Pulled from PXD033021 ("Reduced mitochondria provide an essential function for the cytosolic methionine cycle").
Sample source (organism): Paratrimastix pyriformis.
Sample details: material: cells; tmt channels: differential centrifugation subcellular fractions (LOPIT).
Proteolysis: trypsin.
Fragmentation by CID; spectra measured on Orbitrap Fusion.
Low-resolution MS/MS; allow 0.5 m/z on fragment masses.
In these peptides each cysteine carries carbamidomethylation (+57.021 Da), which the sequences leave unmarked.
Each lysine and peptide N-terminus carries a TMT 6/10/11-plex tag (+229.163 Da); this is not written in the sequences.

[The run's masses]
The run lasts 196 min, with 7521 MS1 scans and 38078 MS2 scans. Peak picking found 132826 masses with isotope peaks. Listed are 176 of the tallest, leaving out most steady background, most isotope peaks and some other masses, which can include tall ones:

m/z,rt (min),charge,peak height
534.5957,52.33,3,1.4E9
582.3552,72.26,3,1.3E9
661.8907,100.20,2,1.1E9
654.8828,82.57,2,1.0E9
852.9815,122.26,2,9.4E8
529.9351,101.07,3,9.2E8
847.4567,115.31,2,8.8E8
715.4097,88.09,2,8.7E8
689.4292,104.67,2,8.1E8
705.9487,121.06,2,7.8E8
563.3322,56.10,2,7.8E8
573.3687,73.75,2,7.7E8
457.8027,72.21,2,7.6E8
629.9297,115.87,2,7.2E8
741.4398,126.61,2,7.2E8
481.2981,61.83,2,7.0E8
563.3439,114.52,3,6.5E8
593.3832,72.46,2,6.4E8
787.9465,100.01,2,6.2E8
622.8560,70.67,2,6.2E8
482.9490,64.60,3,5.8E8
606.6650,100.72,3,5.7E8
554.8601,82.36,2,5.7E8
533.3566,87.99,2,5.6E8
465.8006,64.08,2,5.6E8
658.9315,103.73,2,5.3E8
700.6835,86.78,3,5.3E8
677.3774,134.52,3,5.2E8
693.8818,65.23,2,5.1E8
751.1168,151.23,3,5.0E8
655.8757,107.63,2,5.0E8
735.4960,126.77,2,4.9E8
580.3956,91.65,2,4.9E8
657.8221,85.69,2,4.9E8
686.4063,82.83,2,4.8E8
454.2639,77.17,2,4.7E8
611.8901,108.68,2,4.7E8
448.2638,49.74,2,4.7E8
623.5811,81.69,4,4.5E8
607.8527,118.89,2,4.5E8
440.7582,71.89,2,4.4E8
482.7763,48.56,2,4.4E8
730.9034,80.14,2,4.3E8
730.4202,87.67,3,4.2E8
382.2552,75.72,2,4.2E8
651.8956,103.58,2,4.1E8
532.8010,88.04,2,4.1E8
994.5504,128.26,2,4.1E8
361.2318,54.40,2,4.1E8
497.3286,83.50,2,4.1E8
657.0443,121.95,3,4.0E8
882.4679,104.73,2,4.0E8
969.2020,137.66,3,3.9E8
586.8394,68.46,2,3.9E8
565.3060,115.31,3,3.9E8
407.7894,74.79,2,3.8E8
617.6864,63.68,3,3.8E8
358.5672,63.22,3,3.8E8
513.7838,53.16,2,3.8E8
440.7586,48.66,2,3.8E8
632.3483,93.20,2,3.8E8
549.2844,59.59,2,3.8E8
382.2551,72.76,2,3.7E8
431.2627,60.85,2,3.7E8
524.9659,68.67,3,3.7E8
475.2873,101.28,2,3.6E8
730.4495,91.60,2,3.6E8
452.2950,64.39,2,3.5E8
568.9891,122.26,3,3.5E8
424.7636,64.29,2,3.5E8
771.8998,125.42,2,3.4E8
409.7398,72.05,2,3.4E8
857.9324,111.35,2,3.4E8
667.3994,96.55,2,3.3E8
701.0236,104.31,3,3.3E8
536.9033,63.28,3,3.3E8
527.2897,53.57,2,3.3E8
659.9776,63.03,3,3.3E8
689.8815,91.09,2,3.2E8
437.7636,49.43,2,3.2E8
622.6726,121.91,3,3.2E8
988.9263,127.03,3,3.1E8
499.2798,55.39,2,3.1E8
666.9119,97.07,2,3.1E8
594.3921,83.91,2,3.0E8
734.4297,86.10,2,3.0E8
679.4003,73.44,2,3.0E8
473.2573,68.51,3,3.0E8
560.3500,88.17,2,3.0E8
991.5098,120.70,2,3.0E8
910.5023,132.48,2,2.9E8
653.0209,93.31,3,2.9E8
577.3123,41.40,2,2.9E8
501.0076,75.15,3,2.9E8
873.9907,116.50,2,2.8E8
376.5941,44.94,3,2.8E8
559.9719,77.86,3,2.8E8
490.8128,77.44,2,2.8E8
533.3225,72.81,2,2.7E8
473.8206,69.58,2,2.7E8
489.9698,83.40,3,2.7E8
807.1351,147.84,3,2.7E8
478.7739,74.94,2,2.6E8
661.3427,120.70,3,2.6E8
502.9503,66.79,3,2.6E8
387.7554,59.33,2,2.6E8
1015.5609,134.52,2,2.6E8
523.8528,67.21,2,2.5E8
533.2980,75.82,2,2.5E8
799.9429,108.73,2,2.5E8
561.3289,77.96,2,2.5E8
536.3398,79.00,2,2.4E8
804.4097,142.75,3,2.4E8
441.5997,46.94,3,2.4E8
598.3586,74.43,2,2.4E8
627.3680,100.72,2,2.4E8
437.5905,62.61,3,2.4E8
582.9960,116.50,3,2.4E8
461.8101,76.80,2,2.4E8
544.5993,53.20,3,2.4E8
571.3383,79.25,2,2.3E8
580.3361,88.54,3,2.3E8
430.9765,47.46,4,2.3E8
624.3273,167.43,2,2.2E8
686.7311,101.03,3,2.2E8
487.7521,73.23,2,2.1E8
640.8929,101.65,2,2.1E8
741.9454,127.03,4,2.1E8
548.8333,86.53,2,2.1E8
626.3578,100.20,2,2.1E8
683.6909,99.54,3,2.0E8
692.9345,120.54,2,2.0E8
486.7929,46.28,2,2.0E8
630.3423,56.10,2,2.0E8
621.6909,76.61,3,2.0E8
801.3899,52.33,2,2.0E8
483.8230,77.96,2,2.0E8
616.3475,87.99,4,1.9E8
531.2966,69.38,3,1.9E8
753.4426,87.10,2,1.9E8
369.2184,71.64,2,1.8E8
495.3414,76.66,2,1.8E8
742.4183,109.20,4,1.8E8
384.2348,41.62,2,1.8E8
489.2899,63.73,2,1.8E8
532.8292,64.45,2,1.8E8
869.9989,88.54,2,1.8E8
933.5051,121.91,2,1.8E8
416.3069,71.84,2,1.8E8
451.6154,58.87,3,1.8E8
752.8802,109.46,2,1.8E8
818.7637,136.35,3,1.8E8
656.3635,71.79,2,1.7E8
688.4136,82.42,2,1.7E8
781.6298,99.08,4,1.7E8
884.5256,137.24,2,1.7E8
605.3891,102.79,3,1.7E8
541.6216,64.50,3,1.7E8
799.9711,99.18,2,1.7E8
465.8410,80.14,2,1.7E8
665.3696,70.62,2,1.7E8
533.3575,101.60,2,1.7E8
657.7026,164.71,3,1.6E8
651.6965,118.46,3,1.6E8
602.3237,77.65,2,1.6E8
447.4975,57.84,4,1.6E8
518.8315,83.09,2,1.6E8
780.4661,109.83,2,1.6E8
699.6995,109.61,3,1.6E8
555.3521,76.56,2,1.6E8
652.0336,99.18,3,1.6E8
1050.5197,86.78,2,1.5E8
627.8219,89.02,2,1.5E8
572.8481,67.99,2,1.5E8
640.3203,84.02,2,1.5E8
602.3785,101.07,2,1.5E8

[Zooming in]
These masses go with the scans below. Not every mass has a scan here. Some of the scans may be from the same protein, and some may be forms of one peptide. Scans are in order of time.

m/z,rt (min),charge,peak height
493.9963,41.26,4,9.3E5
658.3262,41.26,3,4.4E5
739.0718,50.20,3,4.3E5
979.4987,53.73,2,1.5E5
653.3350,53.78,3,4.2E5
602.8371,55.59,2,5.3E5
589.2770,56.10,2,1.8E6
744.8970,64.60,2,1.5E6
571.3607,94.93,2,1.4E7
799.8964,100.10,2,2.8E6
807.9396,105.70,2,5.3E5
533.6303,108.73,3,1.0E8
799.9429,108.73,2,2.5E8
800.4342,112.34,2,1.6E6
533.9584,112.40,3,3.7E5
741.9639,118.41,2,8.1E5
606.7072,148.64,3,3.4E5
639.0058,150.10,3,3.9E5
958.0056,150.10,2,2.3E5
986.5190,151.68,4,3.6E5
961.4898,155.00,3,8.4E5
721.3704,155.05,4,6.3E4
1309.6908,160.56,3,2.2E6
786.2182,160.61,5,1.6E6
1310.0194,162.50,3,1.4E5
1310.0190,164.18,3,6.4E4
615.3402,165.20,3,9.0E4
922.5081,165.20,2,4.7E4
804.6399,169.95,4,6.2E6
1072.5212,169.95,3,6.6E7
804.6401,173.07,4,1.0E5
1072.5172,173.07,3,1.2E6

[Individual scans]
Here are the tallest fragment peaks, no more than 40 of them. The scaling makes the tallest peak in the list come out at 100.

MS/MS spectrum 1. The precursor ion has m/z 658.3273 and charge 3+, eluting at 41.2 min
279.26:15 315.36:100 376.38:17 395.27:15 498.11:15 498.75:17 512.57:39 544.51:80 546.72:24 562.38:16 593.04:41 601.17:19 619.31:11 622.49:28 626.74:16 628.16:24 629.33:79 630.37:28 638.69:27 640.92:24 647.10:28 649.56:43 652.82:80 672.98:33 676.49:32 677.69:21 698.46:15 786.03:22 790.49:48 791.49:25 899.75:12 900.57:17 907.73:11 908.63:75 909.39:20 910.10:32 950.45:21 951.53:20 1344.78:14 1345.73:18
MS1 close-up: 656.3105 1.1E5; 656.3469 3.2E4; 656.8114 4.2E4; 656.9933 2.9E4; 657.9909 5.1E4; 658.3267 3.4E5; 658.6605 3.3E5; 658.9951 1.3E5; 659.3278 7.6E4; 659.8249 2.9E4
Labelled peaks: 376.38 -> y1 +K, 562.38 -> y2 +W, 619.31 -> y3 +G, 676.49 -> y4 +G, 790.49 -> y5 +N, 950.45 -> y6 +C, 544.51 -> y7 2+ +H, 593.04 -> y8 2+ +P, 1344.78 -> y9 +C, 672.98 -> y9 2+, 629.33 -> b3 +RQD, 315.36 -> b3 2+, 512.57 -> b6 2+ +CPH, 649.56 -> b8 2+ +CN, 395.27 -> b4 2+ or b7 3+, 630.37 -> b3 M+1, 791.49 -> y5 M+1
Candidate: RQDCPHCNGGWK (very high)
Protein: Histidine kinase (PAPYR_703, A0ABQ8UZ95)

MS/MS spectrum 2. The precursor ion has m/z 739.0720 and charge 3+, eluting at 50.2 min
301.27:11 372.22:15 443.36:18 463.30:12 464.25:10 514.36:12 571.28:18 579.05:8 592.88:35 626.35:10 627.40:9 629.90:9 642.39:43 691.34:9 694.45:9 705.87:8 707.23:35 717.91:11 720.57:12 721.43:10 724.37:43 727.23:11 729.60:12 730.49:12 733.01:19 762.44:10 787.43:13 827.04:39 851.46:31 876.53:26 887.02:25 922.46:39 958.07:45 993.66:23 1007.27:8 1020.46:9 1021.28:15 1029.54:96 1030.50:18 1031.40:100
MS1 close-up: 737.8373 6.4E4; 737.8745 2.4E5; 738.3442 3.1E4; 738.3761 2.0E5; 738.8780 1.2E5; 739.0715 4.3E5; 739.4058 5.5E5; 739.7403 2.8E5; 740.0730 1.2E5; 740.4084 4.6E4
Labelled peaks: 691.34 -> y7, 762.44 -> y8 +A, 1031.40 -> y11 +PAT, 787.43 -> y16 2+, 851.46 -> y18 2+ +GA, 887.02 -> y19 2+ +A, 922.46 -> y20 2+ +A, 958.07 -> y21 2+ +A, 301.27 -> b1 +A, 372.22 -> b2 +A, 443.36 -> b3 +A, 514.36 -> b4 +A, 571.28 -> b5 +G, 642.39 -> b6 +A, 592.88 -> b11 2+, 827.04 -> b17 2+, 876.53 -> b18 2+ +V, 1021.28 -> b21 2+ +STT
Candidate: AAAAGAPSTTRPATAGAVSTTR (very high)
Protein: Uncharacterized protein (PAPYR_6267, A0ABQ8UN27)

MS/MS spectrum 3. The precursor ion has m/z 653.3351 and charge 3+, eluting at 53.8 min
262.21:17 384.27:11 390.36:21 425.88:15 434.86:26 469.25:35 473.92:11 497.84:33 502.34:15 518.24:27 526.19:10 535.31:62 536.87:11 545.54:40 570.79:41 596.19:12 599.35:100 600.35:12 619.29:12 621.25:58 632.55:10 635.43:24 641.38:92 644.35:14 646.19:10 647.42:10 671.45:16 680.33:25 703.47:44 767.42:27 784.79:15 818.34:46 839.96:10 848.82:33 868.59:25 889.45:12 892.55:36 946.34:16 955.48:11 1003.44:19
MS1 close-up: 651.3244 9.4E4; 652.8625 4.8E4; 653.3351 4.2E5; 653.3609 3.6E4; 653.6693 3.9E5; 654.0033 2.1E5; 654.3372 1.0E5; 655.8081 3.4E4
Labelled peaks: 262.21 -> y2 +SR, 518.24 -> y4 +QQ, 646.19 -> y5 +Q, 703.47 -> y6 +G, 818.34 -> y7 +D, 889.45 -> y8 +A, 946.34 -> y9 +G, 473.92 -> y9 2+, 1003.44 -> y10 +G, 502.34 -> y10 2+, 545.54 -> y11 2+ +S, 596.19 -> y12 2+ +T, 680.33 -> y14 2+ +PA, 599.35 -> b5, 767.42 -> b7 +PA, 868.59 -> b8 +T, 434.86 -> b8 2+, 955.48 -> b9 +S, 535.31 -> b11 2+ +GG, 570.79 -> b12 2+ +A, 784.79 -> b16 2+, 848.82 -> b17 2+ +Q, 892.55 -> b18 2+ +S, 536.87 -> y11-H2O 2+, 671.45 -> y14-H2O 2+, 469.25 -> b9-H2O 2+, 497.84 -> b10-H2O 2+, 619.29 -> b13-H2O 2+, 839.96 -> b17-H2O 2+, 600.35 -> b5 M+1
Candidate: LAGGAPATSGGADGQQQSR (very high)
Protein: Uncharacterized protein (PAPYR_9643, A0ABQ8UAH4)

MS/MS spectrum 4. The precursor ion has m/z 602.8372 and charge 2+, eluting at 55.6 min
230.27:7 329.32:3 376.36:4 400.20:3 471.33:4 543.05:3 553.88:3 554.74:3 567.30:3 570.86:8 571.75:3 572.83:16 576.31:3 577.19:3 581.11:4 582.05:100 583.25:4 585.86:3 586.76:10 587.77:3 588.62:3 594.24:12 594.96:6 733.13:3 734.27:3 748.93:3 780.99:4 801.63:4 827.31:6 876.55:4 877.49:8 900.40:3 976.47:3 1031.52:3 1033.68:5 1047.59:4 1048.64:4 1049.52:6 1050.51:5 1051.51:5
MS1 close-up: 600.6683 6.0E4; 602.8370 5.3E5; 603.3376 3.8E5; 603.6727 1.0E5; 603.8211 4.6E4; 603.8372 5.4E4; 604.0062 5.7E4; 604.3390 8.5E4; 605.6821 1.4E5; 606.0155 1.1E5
Labelled peaks: 876.55 -> y9, 329.32 -> b1 +V, 400.20 -> b2 +A, 471.33 -> b3 +A
Candidate: VAAANGSVMR (very low)
Protein: Histone deacetylase 6 (PAPYR_8410, A0ABQ8UAP2), if the peptide is right

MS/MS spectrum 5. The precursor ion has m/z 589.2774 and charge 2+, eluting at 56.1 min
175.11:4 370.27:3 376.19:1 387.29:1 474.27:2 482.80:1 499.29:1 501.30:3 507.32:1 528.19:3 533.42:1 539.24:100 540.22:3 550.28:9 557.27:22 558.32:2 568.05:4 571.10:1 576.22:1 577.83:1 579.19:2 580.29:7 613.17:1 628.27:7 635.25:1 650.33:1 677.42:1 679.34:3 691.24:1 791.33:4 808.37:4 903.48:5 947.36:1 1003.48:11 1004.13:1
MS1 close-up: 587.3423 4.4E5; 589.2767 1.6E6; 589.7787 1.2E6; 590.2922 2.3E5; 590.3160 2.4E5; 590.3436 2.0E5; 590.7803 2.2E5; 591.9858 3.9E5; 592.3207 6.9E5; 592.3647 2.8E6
Labelled peaks: none made
Candidate: unassigned

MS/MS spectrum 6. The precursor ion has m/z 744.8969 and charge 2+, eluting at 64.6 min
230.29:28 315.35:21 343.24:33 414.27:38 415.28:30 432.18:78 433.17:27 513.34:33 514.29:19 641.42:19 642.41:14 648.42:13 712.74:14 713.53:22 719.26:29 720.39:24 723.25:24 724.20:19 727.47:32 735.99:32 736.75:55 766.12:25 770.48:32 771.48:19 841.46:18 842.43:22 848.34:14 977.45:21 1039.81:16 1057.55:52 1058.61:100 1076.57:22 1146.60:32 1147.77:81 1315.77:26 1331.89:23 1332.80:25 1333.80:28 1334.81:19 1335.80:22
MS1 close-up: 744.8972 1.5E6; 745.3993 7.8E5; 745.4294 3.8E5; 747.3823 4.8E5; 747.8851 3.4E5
Labelled peaks: 432.18 -> y3 +QER, 648.42 -> y5 +TD, 719.26 -> y6 +A, 848.34 -> y7 +E, 1146.60 -> y10 +AVQ, 343.24 -> b1 +I, 414.27 -> b2 +A, 513.34 -> b3 +V, 641.42 -> b4 +Q, 770.48 -> b5 +E, 841.46 -> b6 +A, 1057.55 -> b8 +TD, 315.35 -> a1, 735.99 -> precursor-H2O 2+, 736.75 -> precursor-NH3 2+, 433.17 -> y3 M+1, 771.48 -> b5 M+1
Candidate: IAVQEATDQER (very high)
Protein: Kinetochore protein SPC25 (PAPYR_10602, A0ABQ8U8F3)

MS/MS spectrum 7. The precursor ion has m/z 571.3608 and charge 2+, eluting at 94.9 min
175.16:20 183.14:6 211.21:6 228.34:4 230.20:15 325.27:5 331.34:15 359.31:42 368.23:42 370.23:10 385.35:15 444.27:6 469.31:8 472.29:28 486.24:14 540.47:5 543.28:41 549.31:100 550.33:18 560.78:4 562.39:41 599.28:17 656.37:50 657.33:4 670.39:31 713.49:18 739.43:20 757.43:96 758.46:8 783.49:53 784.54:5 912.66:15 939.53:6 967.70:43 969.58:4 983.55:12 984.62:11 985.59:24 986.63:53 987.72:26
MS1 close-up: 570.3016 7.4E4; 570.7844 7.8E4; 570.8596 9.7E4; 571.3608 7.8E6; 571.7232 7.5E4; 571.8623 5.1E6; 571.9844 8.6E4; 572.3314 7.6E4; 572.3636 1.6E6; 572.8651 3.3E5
Labelled peaks: 175.16 -> y1 +R, 385.35 -> y3 +PL, 486.24 -> y4 +T, 599.28 -> y5 +I, 670.39 -> y6 +A, 783.49 -> y7 +L, 359.31 -> b1 +E, 472.29 -> b2 +L, 543.28 -> b3 +A, 656.37 -> b4 +I, 757.43 -> b5 +T, 967.70 -> b7 +PL, 368.23 -> y3-NH3, 469.31 -> y4-NH3, 739.43 -> b5-H2O, 331.34 -> a1, 444.27 -> a2, 939.53 -> a7, 562.39 -> precursor-H2O 2+, 657.33 -> b4 M+1, 758.46 -> b5 M+1, 784.54 -> y7 M+1
Candidate: ELAITPLR (very high)
Protein: Beta-ketoacyl synthase (PAPYR_159, A0ABQ8UV11)

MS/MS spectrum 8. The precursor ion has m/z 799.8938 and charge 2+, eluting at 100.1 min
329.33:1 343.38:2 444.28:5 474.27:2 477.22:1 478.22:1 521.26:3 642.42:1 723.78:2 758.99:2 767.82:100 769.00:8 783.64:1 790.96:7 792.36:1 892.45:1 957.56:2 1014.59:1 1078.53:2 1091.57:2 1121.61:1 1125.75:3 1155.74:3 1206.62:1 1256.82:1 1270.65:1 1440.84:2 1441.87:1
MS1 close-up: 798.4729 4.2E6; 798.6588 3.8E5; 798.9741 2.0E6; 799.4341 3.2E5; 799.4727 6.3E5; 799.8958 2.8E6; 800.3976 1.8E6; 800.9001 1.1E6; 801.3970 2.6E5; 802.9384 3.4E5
Labelled peaks: 521.26 -> y4, 444.28 -> b2 +VD, 892.45 -> b6, 1078.53 -> b8 +GE, 790.96 -> precursor-H2O 2+
Candidate: VDAMM[Oxidation]VGEFAQR (moderate); VDAM[Oxidation]MVGEFAQR (very low)
Protein: Histidine kinase (PAPYR_703, A0ABQ8UZ95)

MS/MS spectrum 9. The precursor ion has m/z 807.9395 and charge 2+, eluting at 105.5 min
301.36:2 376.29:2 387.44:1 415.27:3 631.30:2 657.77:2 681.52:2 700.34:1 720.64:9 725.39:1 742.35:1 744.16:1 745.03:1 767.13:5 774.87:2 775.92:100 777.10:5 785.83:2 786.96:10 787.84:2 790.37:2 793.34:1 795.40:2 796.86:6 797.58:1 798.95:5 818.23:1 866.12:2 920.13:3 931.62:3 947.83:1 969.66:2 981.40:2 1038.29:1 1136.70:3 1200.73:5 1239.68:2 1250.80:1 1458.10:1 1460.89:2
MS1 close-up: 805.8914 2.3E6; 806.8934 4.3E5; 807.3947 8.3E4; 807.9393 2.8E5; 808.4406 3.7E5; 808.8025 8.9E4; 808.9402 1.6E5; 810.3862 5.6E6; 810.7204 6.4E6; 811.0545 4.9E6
Labelled peaks: 681.52 -> y4, 1200.73 -> y9, 415.27 -> b2 +AN, 1239.68 -> b10, 798.95 -> precursor-H2O 2+
Candidate: ANPFM[Oxidation]GASFAK (high)
Protein: 40S ribosomal protein S23 (PAPYR_5331, A0ABQ8UK59)

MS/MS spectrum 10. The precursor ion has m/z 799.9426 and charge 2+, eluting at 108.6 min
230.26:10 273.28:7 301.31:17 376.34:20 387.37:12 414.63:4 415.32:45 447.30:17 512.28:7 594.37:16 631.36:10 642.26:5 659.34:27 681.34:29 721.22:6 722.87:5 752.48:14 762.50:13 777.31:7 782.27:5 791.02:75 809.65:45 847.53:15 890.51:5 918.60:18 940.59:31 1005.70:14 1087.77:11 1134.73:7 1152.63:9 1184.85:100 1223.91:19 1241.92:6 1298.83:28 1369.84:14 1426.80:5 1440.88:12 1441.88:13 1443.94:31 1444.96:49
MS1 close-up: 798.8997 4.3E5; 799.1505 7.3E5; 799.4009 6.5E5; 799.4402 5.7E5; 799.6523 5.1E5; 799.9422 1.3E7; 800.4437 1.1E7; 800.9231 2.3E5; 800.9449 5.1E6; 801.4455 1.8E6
Relative to scan 9, the neutral mass is about 15.99 Da lighter. Recurring here: scan 9's b2 and y4. Shifted by that mass: that scan's b10 to 1223.91, y9 to 1184.85.
Labelled peaks: 376.34 -> y1 +K, 447.30 -> y2 +A, 594.37 -> y3 +F, 681.34 -> y4 +S, 752.48 -> y5 +A, 809.65 -> y6 +G, 940.59 -> y7 +M, 1087.77 -> y8 +F, 1184.85 -> y9 +P, 1298.83 -> y10 +N, 301.31 -> b1 +A, 415.32 -> b2 +N, 512.28 -> b3 +P, 659.34 -> b4 +F, 847.53 -> b6 +MG, 918.60 -> b7 +A, 1005.70 -> b8 +S, 1152.63 -> b9 +F, 1223.91 -> b10 +A, 642.26 -> b4-NH3, 1134.73 -> b9-H2O, 273.28 -> a1, 387.37 -> a2, 631.36 -> a4, 762.50 -> a5, 890.51 -> a7, 791.02 -> precursor-H2O 2+
Candidate: ANPFMGASFAK (very high)
Protein: 40S ribosomal protein S23 (PAPYR_5331, A0ABQ8UK59)

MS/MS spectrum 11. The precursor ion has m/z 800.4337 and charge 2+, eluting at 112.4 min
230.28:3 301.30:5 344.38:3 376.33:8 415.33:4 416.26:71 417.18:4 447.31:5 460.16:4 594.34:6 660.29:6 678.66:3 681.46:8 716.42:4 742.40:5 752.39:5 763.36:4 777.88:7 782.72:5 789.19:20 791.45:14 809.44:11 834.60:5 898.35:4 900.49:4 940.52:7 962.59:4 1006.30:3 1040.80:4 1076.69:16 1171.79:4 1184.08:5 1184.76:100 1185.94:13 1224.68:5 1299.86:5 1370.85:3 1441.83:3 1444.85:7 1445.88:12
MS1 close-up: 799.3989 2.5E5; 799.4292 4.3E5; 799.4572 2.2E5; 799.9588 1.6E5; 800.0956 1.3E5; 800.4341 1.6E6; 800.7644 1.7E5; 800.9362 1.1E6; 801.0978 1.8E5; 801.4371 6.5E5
Against scan 10, the neutral mass is about 0.98 Da heavier. Shared peaks include that scan's y1, y2, y3, y4, y5, y6, y7 and y9.
Labelled peaks: 376.33 -> y1 +K, 447.31 -> y2 +A, 594.34 -> y3 +F, 681.46 -> y4 +S, 752.39 -> y5 +A, 809.44 -> y6 +G, 940.52 -> y7 +M, 1184.76 -> y9 +PF, 301.30 -> b1 +A, 416.26 -> b2 +N[Deamidated], 660.29 -> b4 +PF, 1224.68 -> b10, 763.36 -> a5, 417.18 -> b2 M+1, 1185.94 -> y9 M+1
Candidate: AN[Deamidated]PFMGASFAK (very high)
Protein: 40S ribosomal protein S23 (PAPYR_5331, A0ABQ8UK59)

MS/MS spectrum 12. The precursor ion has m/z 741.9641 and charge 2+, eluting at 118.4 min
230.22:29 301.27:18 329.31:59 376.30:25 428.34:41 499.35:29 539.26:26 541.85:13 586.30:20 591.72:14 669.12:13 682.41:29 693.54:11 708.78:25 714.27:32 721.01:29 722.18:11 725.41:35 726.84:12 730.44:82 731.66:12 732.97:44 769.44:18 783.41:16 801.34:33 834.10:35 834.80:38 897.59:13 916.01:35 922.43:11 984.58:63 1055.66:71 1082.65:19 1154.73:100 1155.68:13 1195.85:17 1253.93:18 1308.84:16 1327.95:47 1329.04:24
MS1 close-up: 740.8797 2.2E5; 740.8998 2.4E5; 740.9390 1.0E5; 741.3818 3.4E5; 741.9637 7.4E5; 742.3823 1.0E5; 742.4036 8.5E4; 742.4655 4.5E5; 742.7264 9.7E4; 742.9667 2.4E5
Labelled peaks: 682.41 -> y6, 769.44 -> y7 +S, 897.59 -> y8 +Q, 984.58 -> y9 +S, 1055.66 -> y10 +A, 1154.73 -> y11 +V, 329.31 -> b1 +V, 428.34 -> b2 +V, 499.35 -> b3 +A, 586.30 -> b4 +S, 714.27 -> b5 +Q, 801.34 -> b6 +S, 1082.65 -> b9 +PLA, 1195.85 -> b10 +L, 1308.84 -> b11 +L, 376.30 -> y7-H2O 2+, 783.41 -> b6-H2O, 301.27 -> a1, 732.97 -> precursor-H2O 2+, 1155.68 -> y11 M+1
Candidate: VVASQSPLALLR (very high)
Protein: Transformation/transcription domain-associated protein (PAPYR_1892, A0ABQ8URJ0)

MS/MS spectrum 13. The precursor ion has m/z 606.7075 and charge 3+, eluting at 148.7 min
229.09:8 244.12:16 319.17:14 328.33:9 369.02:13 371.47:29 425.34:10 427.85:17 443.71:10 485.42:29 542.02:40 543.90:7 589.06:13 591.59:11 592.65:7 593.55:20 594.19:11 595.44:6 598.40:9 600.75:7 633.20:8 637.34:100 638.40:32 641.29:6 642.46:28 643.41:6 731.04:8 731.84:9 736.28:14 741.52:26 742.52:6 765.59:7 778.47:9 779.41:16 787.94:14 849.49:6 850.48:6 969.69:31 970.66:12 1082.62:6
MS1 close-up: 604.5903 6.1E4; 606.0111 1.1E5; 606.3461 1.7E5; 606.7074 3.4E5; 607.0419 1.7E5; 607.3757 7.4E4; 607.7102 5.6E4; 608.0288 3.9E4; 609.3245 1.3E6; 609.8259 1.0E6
Labelled peaks: 637.34 -> y5, 319.17 -> y5 2+, 736.28 -> y6 +V, 369.02 -> y6 2+, 849.49 -> y7 +L, 589.06 -> y10 2+ +VLD, 642.46 -> b4, 741.52 -> b5 +V, 371.47 -> b5 2+, 427.85 -> b6 2+ +L, 969.69 -> b7 +D, 485.42 -> b7 2+, 1082.62 -> b8 +L, 542.02 -> b8 2+, 591.59 -> b9 2+ +V, 425.34 -> y3 or y7 2+, 600.75 -> precursor-H2O 3+, 638.40 -> y5 M+1, 643.41 -> b4 M+1, 742.52 -> b5 M+1, 970.66 -> b7 M+1
Candidate: VSLLVLDLVPDHLR (very high)
Protein: Transformation/transcription domain-associated protein (PAPYR_1892, A0ABQ8URJ0)

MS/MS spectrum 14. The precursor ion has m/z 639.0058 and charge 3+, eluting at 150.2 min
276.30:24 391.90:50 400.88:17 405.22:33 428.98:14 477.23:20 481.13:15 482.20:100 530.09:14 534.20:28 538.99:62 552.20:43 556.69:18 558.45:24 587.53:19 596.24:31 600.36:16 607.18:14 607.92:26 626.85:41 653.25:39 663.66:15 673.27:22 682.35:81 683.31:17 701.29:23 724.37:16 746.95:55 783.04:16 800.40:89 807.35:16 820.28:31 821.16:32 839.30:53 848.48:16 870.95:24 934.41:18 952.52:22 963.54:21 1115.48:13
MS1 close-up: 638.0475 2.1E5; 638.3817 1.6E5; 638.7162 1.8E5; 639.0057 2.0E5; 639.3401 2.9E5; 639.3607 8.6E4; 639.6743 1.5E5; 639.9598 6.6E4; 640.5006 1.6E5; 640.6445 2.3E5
Labelled peaks: 405.22 -> y3 +ETR, 552.20 -> y4 +F, 653.25 -> y5 +T, 724.37 -> y6 +A, 839.30 -> y7 +D, 952.52 -> y8 +L, 477.23 -> y8 2+, 1115.48 -> y9 +Y, 558.45 -> y9 2+, 607.92 -> y10 2+ +V, 600.36 -> b4, 701.29 -> b5 +T, 800.40 -> b6 +V, 400.88 -> b6 2+, 963.54 -> b7 +Y, 482.20 -> b7 2+, 538.99 -> b8 2+ +L, 596.24 -> b9 2+ +D, 682.35 -> b11 2+ +AT, 820.28 -> b13 2+ +FE, 870.95 -> b14 2+ +T, 534.20 -> y4-H2O, 934.41 -> y8-H2O, 587.53 -> b9-H2O 2+, 746.95 -> b12-H2O 2+, 673.27 -> b11-H2O 2+ or a5
Candidate: ADAITVYLDATFETR (very high)
Protein: Histidine kinase (PAPYR_703, A0ABQ8UZ95)

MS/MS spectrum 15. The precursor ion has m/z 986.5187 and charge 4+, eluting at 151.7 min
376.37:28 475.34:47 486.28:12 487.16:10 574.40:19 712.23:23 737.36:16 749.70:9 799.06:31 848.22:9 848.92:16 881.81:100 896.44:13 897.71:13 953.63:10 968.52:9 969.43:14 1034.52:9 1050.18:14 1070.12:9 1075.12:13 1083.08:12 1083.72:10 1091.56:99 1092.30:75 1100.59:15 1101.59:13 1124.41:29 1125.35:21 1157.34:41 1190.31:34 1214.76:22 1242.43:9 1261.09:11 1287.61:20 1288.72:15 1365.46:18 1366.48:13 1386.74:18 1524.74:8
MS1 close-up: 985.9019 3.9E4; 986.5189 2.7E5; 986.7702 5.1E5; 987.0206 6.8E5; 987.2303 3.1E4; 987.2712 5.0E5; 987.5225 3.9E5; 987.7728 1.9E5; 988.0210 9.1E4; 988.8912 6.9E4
Labelled peaks: 376.37 -> y1 +K, 475.34 -> y2 +V, 574.40 -> y3 +V, 737.36 -> y4 +Y, 1034.52 -> y7 +PAE, 881.81 -> y13 2+, 1075.12 -> y16 2+ +CQV, 1124.41 -> y17 2+ +V, 1365.46 -> y22 2+, 1524.74 -> y25 2+ +GFN, 486.28 -> b3 +AAN, 712.23 -> b5 +PE, 896.44 -> b7 +IA, 953.63 -> b8 +G, 1100.59 -> b9 +F, 799.06 -> b14 2+, 1091.56 -> b19 2+, 1261.09 -> b22 2+ +PQL, 1214.76 -> b10 or y19-H2O 2+, 1101.59 -> b9 M+1
Candidate: AANPEIAGFNPDAVVVCQVPQLQM[Oxidation]NPAEYVVK (high)
Protein: Histidine kinase (PAPYR_703, A0ABQ8UZ95)

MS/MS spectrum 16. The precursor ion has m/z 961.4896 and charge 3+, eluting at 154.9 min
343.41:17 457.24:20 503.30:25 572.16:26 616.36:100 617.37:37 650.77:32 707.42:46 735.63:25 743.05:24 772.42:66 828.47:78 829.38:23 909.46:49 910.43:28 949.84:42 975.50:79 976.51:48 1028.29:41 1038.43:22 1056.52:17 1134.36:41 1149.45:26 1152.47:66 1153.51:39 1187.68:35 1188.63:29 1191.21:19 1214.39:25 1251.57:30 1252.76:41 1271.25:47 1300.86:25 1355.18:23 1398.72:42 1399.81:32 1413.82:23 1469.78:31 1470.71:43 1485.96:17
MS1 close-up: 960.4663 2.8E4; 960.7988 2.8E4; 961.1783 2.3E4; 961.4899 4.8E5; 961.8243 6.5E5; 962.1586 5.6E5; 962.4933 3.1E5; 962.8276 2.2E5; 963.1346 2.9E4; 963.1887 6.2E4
Labelled peaks: 343.41 -> y3 +PAR, 457.24 -> y4 +N, 772.42 -> y7 +GEE, 909.46 -> y8 +H, 1038.43 -> y9 +E, 1152.47 -> y10 +N, 1251.57 -> y11 +V, 1398.72 -> y12 +F, 1469.78 -> y13 +A, 735.63 -> y13 2+, 1028.29 -> y18 2+, 1134.36 -> y20 2+ +PD, 503.30 -> b3 +TTA, 616.36 -> b4 +L, 828.47 -> b6 +PD, 975.50 -> b7 +F, 1187.68 -> b9 +PD, 1300.86 -> b10 +L, 1413.82 -> b11 +L, 743.05 -> b12 2+ +A, 1056.52 -> b17 2+, 1149.45 -> b19 2+ +GE, 617.37 -> b4 M+1, 829.38 -> b6 M+1, 910.43 -> y8 M+1, 976.51 -> b7 M+1, 1153.51 -> y10 M+1, 1188.63 -> b9 M+1, 1399.81 -> y12 M+1
Candidate: TTALPDFPDLLAFVNEHGEENPAR (very high)
Protein: G-patch domain-containing protein (PAPYR_344, A0ABQ8UZT8)

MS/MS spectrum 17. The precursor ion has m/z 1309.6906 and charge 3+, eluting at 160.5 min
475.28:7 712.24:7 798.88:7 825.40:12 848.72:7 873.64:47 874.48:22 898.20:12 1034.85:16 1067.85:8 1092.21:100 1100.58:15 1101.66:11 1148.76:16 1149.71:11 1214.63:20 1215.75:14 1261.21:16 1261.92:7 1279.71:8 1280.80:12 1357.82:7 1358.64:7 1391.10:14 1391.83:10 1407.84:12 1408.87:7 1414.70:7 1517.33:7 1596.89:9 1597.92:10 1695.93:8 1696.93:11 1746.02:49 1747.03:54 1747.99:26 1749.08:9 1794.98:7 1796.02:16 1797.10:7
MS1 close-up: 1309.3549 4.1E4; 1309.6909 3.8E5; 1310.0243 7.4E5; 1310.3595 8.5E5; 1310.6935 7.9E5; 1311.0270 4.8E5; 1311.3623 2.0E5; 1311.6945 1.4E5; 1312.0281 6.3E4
Compared with scan 15, the neutral mass is about 16.00 Da lighter. Recurring here: scan 15's b5, b9, b14 2+, y2 and y7. Moved by the same mass, divided by the ion's charge: that scan's y13 2+ to 873.64.
Labelled peaks: 475.28 -> y2 +VK, 1034.85 -> y7, 1148.76 -> y8 +N, 1279.71 -> y9 +M, 1407.84 -> y10 +Q, 1746.02 -> y13 +PQL, 873.64 -> y13 2+, 1414.70 -> y23 2+, 712.24 -> b5, 825.40 -> b6 +I, 1100.58 -> b9 +AGF, 1214.63 -> b10 +N, 1596.89 -> b14, 798.88 -> b14 2+, 1695.93 -> b15 +V, 1794.98 -> b16 +V, 898.20 -> b16 2+, 1261.92 -> y9-H2O, 1101.66 -> b9 M+1, 1149.71 -> y8 M+1, 1597.92 -> b14 M+1, 1747.03 -> y13 M+1
Candidate: AANPEIAGFNPDAVVVCQVPQLQMNPAEYVVK (high)
Protein: Histidine kinase (PAPYR_703, A0ABQ8UZ95)

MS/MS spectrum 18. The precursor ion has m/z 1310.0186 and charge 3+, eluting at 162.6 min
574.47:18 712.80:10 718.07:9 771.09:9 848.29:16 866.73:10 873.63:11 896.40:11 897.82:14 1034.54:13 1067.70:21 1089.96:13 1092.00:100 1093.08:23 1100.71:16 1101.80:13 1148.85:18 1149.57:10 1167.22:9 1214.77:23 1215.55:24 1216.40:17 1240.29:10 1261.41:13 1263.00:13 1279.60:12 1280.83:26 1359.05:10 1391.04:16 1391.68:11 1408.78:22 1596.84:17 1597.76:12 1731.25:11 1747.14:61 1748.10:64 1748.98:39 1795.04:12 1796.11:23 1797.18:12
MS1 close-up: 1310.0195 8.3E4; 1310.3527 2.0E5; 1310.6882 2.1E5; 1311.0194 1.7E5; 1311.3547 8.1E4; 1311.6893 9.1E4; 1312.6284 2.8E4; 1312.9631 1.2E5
Labelled peaks: 574.47 -> y3 +VVK, 866.73 -> y5 +EY, 1034.54 -> y7 +PA, 1149.57 -> y8 +N[Deamidated], 1280.83 -> y9 +M, 1408.78 -> y10 +Q, 1747.14 -> y13 +PQL, 1067.70 -> y16 2+ +CQV, 896.40 -> b7, 1100.71 -> b9 +GF, 1214.77 -> b10 +N, 1596.84 -> b14, 1795.04 -> b16 +VV, 1092.00 -> b19 2+ +CQV, 1101.80 -> b9 M+1, 1597.76 -> b14 M+1, 1748.10 -> y13 M+1
Candidate: AANPEIAGFNPDAVVVCQVPQLQMN[Deamidated]PAEYVVK (low); AANPEIAGFNPDAVVVCQVPQLQ[Deamidated]MNPAEYVVK (very low)
Protein: Histidine kinase (PAPYR_703, A0ABQ8UZ95), if the peptide is right

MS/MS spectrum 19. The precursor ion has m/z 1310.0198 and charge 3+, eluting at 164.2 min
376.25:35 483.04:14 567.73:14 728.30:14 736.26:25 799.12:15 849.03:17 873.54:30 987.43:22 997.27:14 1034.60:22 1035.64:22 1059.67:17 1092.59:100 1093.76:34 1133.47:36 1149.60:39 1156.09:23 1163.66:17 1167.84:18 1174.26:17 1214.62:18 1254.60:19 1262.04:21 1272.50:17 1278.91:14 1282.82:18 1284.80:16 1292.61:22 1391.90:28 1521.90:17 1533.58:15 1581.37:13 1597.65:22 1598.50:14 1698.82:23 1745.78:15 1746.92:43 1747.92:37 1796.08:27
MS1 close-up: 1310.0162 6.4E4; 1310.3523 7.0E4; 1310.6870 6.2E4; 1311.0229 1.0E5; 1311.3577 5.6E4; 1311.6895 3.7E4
Labelled peaks: 376.25 -> y1 +K, 1034.60 -> y7, 1149.60 -> y8 +N[Deamidated], 1521.90 -> y11 +LQM, 1746.92 -> y13 +PQ, 987.43 -> y15 2+ +QV, 1214.62 -> b10, 799.12 -> b14 2+, 1747.92 -> y13 M+1
Candidate: AANPEIAGFNPDAVVVCQVPQLQMN[Deamidated]PAEYVVK (low)
Protein: Histidine kinase (PAPYR_703, A0ABQ8UZ95), if the peptide is right

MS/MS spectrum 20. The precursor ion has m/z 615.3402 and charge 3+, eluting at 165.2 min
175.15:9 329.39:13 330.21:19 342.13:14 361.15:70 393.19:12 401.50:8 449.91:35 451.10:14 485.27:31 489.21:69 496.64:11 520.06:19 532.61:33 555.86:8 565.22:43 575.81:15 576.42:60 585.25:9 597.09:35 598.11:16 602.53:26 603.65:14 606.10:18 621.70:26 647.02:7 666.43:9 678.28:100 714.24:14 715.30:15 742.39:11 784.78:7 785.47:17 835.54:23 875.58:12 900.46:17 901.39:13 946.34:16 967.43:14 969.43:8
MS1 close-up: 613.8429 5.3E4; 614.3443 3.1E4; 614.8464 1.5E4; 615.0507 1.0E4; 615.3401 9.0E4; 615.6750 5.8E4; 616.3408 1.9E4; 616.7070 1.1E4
Labelled peaks: 175.15 -> y1 +R, 361.15 -> y2 +W, 489.21 -> y3 +Q, 602.53 -> y4 +L, 715.30 -> y5 +L, 875.58 -> y6 +C, 946.34 -> y7 +A, 714.24 -> b6, 785.47 -> b7 +A, 393.19 -> b7 2+, 449.91 -> b8 2+ +L, 969.43 -> b9 +A, 485.27 -> b9 2+, 565.22 -> b10 2+ +C, 678.28 -> b12 2+ +LL, 742.39 -> b13 2+ +Q, 835.54 -> b14 2+ +W, 330.21 -> a2, 585.25 -> b5 or y4-NH3
Candidate: AGAVGEALACLLQWR (very high)
Protein: Transformation/transcription domain-associated protein (PAPYR_1892, A0ABQ8URJ0)

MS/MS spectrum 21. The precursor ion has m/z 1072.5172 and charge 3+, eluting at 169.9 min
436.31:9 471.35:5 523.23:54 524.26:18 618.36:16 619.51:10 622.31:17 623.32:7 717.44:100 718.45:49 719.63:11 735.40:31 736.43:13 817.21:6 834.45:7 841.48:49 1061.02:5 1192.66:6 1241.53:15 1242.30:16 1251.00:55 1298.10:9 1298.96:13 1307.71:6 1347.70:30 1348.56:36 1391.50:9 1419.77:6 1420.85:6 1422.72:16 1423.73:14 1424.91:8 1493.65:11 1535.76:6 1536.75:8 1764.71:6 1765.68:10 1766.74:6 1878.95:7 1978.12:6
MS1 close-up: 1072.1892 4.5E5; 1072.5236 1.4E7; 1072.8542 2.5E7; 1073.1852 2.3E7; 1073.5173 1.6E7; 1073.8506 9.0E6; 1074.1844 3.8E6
Labelled peaks: 436.31 -> y4, 523.23 -> y5 +S, 622.31 -> y6 +V, 735.40 -> y7 +L, 834.45 -> y8 +V, 1192.66 -> y11 +NDE, 1307.71 -> y12 +D, 1422.72 -> y13 +D, 1535.76 -> y14 +I, 471.35 -> b3 +IGA, 618.36 -> b4 +F, 717.44 -> b5 +V, 1419.77 -> b11, 1298.10 -> b21 2+, 524.26 -> y5 M+1, 623.32 -> y6 M+1, 718.45 -> b5 M+1, 736.43 -> y7 M+1, 1420.85 -> b11 M+1, 1423.73 -> y13 M+1
Candidate: IGAFVPCDGCLNFIDDNDEVLVSGFGR (very high)
Protein: 40S ribosomal protein S23 (PAPYR_5331, A0ABQ8UK59)

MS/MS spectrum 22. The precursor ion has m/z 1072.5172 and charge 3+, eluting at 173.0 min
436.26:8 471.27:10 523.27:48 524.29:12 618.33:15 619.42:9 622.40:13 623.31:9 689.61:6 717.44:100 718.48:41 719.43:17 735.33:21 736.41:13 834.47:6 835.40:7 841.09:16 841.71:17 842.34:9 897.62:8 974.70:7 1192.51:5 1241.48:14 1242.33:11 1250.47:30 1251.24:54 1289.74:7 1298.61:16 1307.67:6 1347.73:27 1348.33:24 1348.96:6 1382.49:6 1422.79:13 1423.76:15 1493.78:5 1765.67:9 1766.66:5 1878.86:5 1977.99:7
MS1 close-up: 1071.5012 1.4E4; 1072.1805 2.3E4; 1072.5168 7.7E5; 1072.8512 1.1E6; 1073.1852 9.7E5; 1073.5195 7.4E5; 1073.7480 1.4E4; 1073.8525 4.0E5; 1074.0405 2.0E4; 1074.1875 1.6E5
Same precursor as scan 21, but 3 min later. The peaks in common include that scan's b5, y4, y5, y6, y7, y8, y12 and y13.
Labelled peaks: 436.26 -> y4, 523.27 -> y5 +S, 622.40 -> y6 +V, 735.33 -> y7 +L, 834.47 -> y8 +V, 1307.67 -> y12, 1422.79 -> y13 +D, 841.71 -> y15 2+ +FI, 1250.47 -> y22 2+, 471.27 -> b3 +IGA, 618.33 -> b4 +F, 717.44 -> b5 +V, 974.70 -> b7 +PC, 841.09 -> b13 2+, 897.62 -> b14 2+ +I, 1289.74 -> y12-H2O, 524.29 -> y5 M+1, 718.48 -> b5 M+1, 736.41 -> y7 M+1
Candidate: IGAFVPCDGCLNFIDDNDEVLVSGFGR (very high)
Protein: 40S ribosomal protein S23 (PAPYR_5331, A0ABQ8UK59)

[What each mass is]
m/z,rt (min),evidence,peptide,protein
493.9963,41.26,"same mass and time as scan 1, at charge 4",RQDCPHCNGGWK,Histidine kinase (A0ABQ8UZ95)
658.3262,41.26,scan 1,RQDCPHCNGGWK,Histidine kinase (A0ABQ8UZ95)
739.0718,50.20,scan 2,AAAAGAPSTTRPATAGAVSTTR,Uncharacterized protein (A0ABQ8UN27)
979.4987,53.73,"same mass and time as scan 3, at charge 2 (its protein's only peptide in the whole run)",LAGGAPATSGGADGQQQSR,Uncharacterized protein (A0ABQ8UAH4) (rests on one peptide)
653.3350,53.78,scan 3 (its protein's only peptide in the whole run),LAGGAPATSGGADGQQQSR,Uncharacterized protein (A0ABQ8UAH4) (rests on one peptide)
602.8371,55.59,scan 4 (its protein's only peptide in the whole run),VAAANGSVMR (only a guess),"Histone deacetylase 6 (A0ABQ8UAP2), if the peptide is right (rests on one peptide)"
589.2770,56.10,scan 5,unlabelled,-
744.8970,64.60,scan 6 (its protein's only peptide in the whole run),IAVQEATDQER,Kinetochore protein SPC25 (A0ABQ8U8F3) (rests on one peptide)
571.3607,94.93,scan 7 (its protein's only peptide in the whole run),ELAITPLR,Beta-ketoacyl synthase (A0ABQ8UV11) (rests on one peptide)
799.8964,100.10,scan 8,VDAMM[Oxidation]VGEFAQR (site uncertain),Histidine kinase (A0ABQ8UZ95)
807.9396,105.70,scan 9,ANPFM[Oxidation]GASFAK,40S ribosomal protein S23 (A0ABQ8UK59)
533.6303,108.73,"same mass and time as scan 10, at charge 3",ANPFMGASFAK,40S ribosomal protein S23 (A0ABQ8UK59)
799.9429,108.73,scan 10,ANPFMGASFAK,40S ribosomal protein S23 (A0ABQ8UK59)
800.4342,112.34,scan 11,AN[Deamidated]PFMGASFAK,40S ribosomal protein S23 (A0ABQ8UK59)
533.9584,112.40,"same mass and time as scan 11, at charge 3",AN[Deamidated]PFMGASFAK,40S ribosomal protein S23 (A0ABQ8UK59)
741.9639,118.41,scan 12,VVASQSPLALLR,Transformation/transcription domain-associated protein (A0ABQ8URJ0)
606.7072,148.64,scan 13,VSLLVLDLVPDHLR,Transformation/transcription domain-associated protein (A0ABQ8URJ0)
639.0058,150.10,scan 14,ADAITVYLDATFETR,Histidine kinase (A0ABQ8UZ95)
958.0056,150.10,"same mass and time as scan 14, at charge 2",ADAITVYLDATFETR,Histidine kinase (A0ABQ8UZ95)
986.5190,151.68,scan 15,AANPEIAGFNPDAVVVCQVPQLQM[Oxidation]NPAEYVVK,Histidine kinase (A0ABQ8UZ95)
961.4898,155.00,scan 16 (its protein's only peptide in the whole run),TTALPDFPDLLAFVNEHGEENPAR,G-patch domain-containing protein (A0ABQ8UZT8) (rests on one peptide)
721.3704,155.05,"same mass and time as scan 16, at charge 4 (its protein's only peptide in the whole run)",TTALPDFPDLLAFVNEHGEENPAR,G-patch domain-containing protein (A0ABQ8UZT8) (rests on one peptide)
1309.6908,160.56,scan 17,AANPEIAGFNPDAVVVCQVPQLQMNPAEYVVK,Histidine kinase (A0ABQ8UZ95)
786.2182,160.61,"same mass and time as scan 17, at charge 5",AANPEIAGFNPDAVVVCQVPQLQMNPAEYVVK,Histidine kinase (A0ABQ8UZ95)
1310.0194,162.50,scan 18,AANPEIAGFNPDAVVVCQVPQLQMN[Deamidated]PAEYVVK (only a guess),"Histidine kinase (A0ABQ8UZ95), if the peptide is right"
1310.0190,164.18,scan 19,AANPEIAGFNPDAVVVCQVPQLQMN[Deamidated]PAEYVVK (only a guess),"Histidine kinase (A0ABQ8UZ95), if the peptide is right"
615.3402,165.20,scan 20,AGAVGEALACLLQWR,Transformation/transcription domain-associated protein (A0ABQ8URJ0)
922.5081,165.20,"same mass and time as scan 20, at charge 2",AGAVGEALACLLQWR,Transformation/transcription domain-associated protein (A0ABQ8URJ0)
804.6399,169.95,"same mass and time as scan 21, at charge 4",IGAFVPCDGCLNFIDDNDEVLVSGFGR,40S ribosomal protein S23 (A0ABQ8UK59)
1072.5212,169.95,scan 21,IGAFVPCDGCLNFIDDNDEVLVSGFGR,40S ribosomal protein S23 (A0ABQ8UK59)
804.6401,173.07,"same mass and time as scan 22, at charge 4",IGAFVPCDGCLNFIDDNDEVLVSGFGR,40S ribosomal protein S23 (A0ABQ8UK59)
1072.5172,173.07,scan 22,IGAFVPCDGCLNFIDDNDEVLVSGFGR,40S ribosomal protein S23 (A0ABQ8UK59)

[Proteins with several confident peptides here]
- Scans 1, 8, 14, 15 and 17: 4 peptides of Histidine kinase (PAPYR_703, A0ABQ8UZ95). These scans cover residues 127-158, 203-217, 318-329 and 420-431 of its 2527 residues. Scans 18 and 19 may belong here too.
- Scans 9, 10, 11, 21 and 22: 2 peptides of 40S ribosomal protein S23 (PAPYR_5331, A0ABQ8UK59). These scans cover residues 551-561 and 594-620 of its 656 residues.
- Scans 12, 13 and 20: 3 peptides of Transformation/transcription domain-associated protein (PAPYR_1892, A0ABQ8URJ0). These scans cover residues 1021-1034, 1411-1425 and 1903-1914 of its 2279 residues.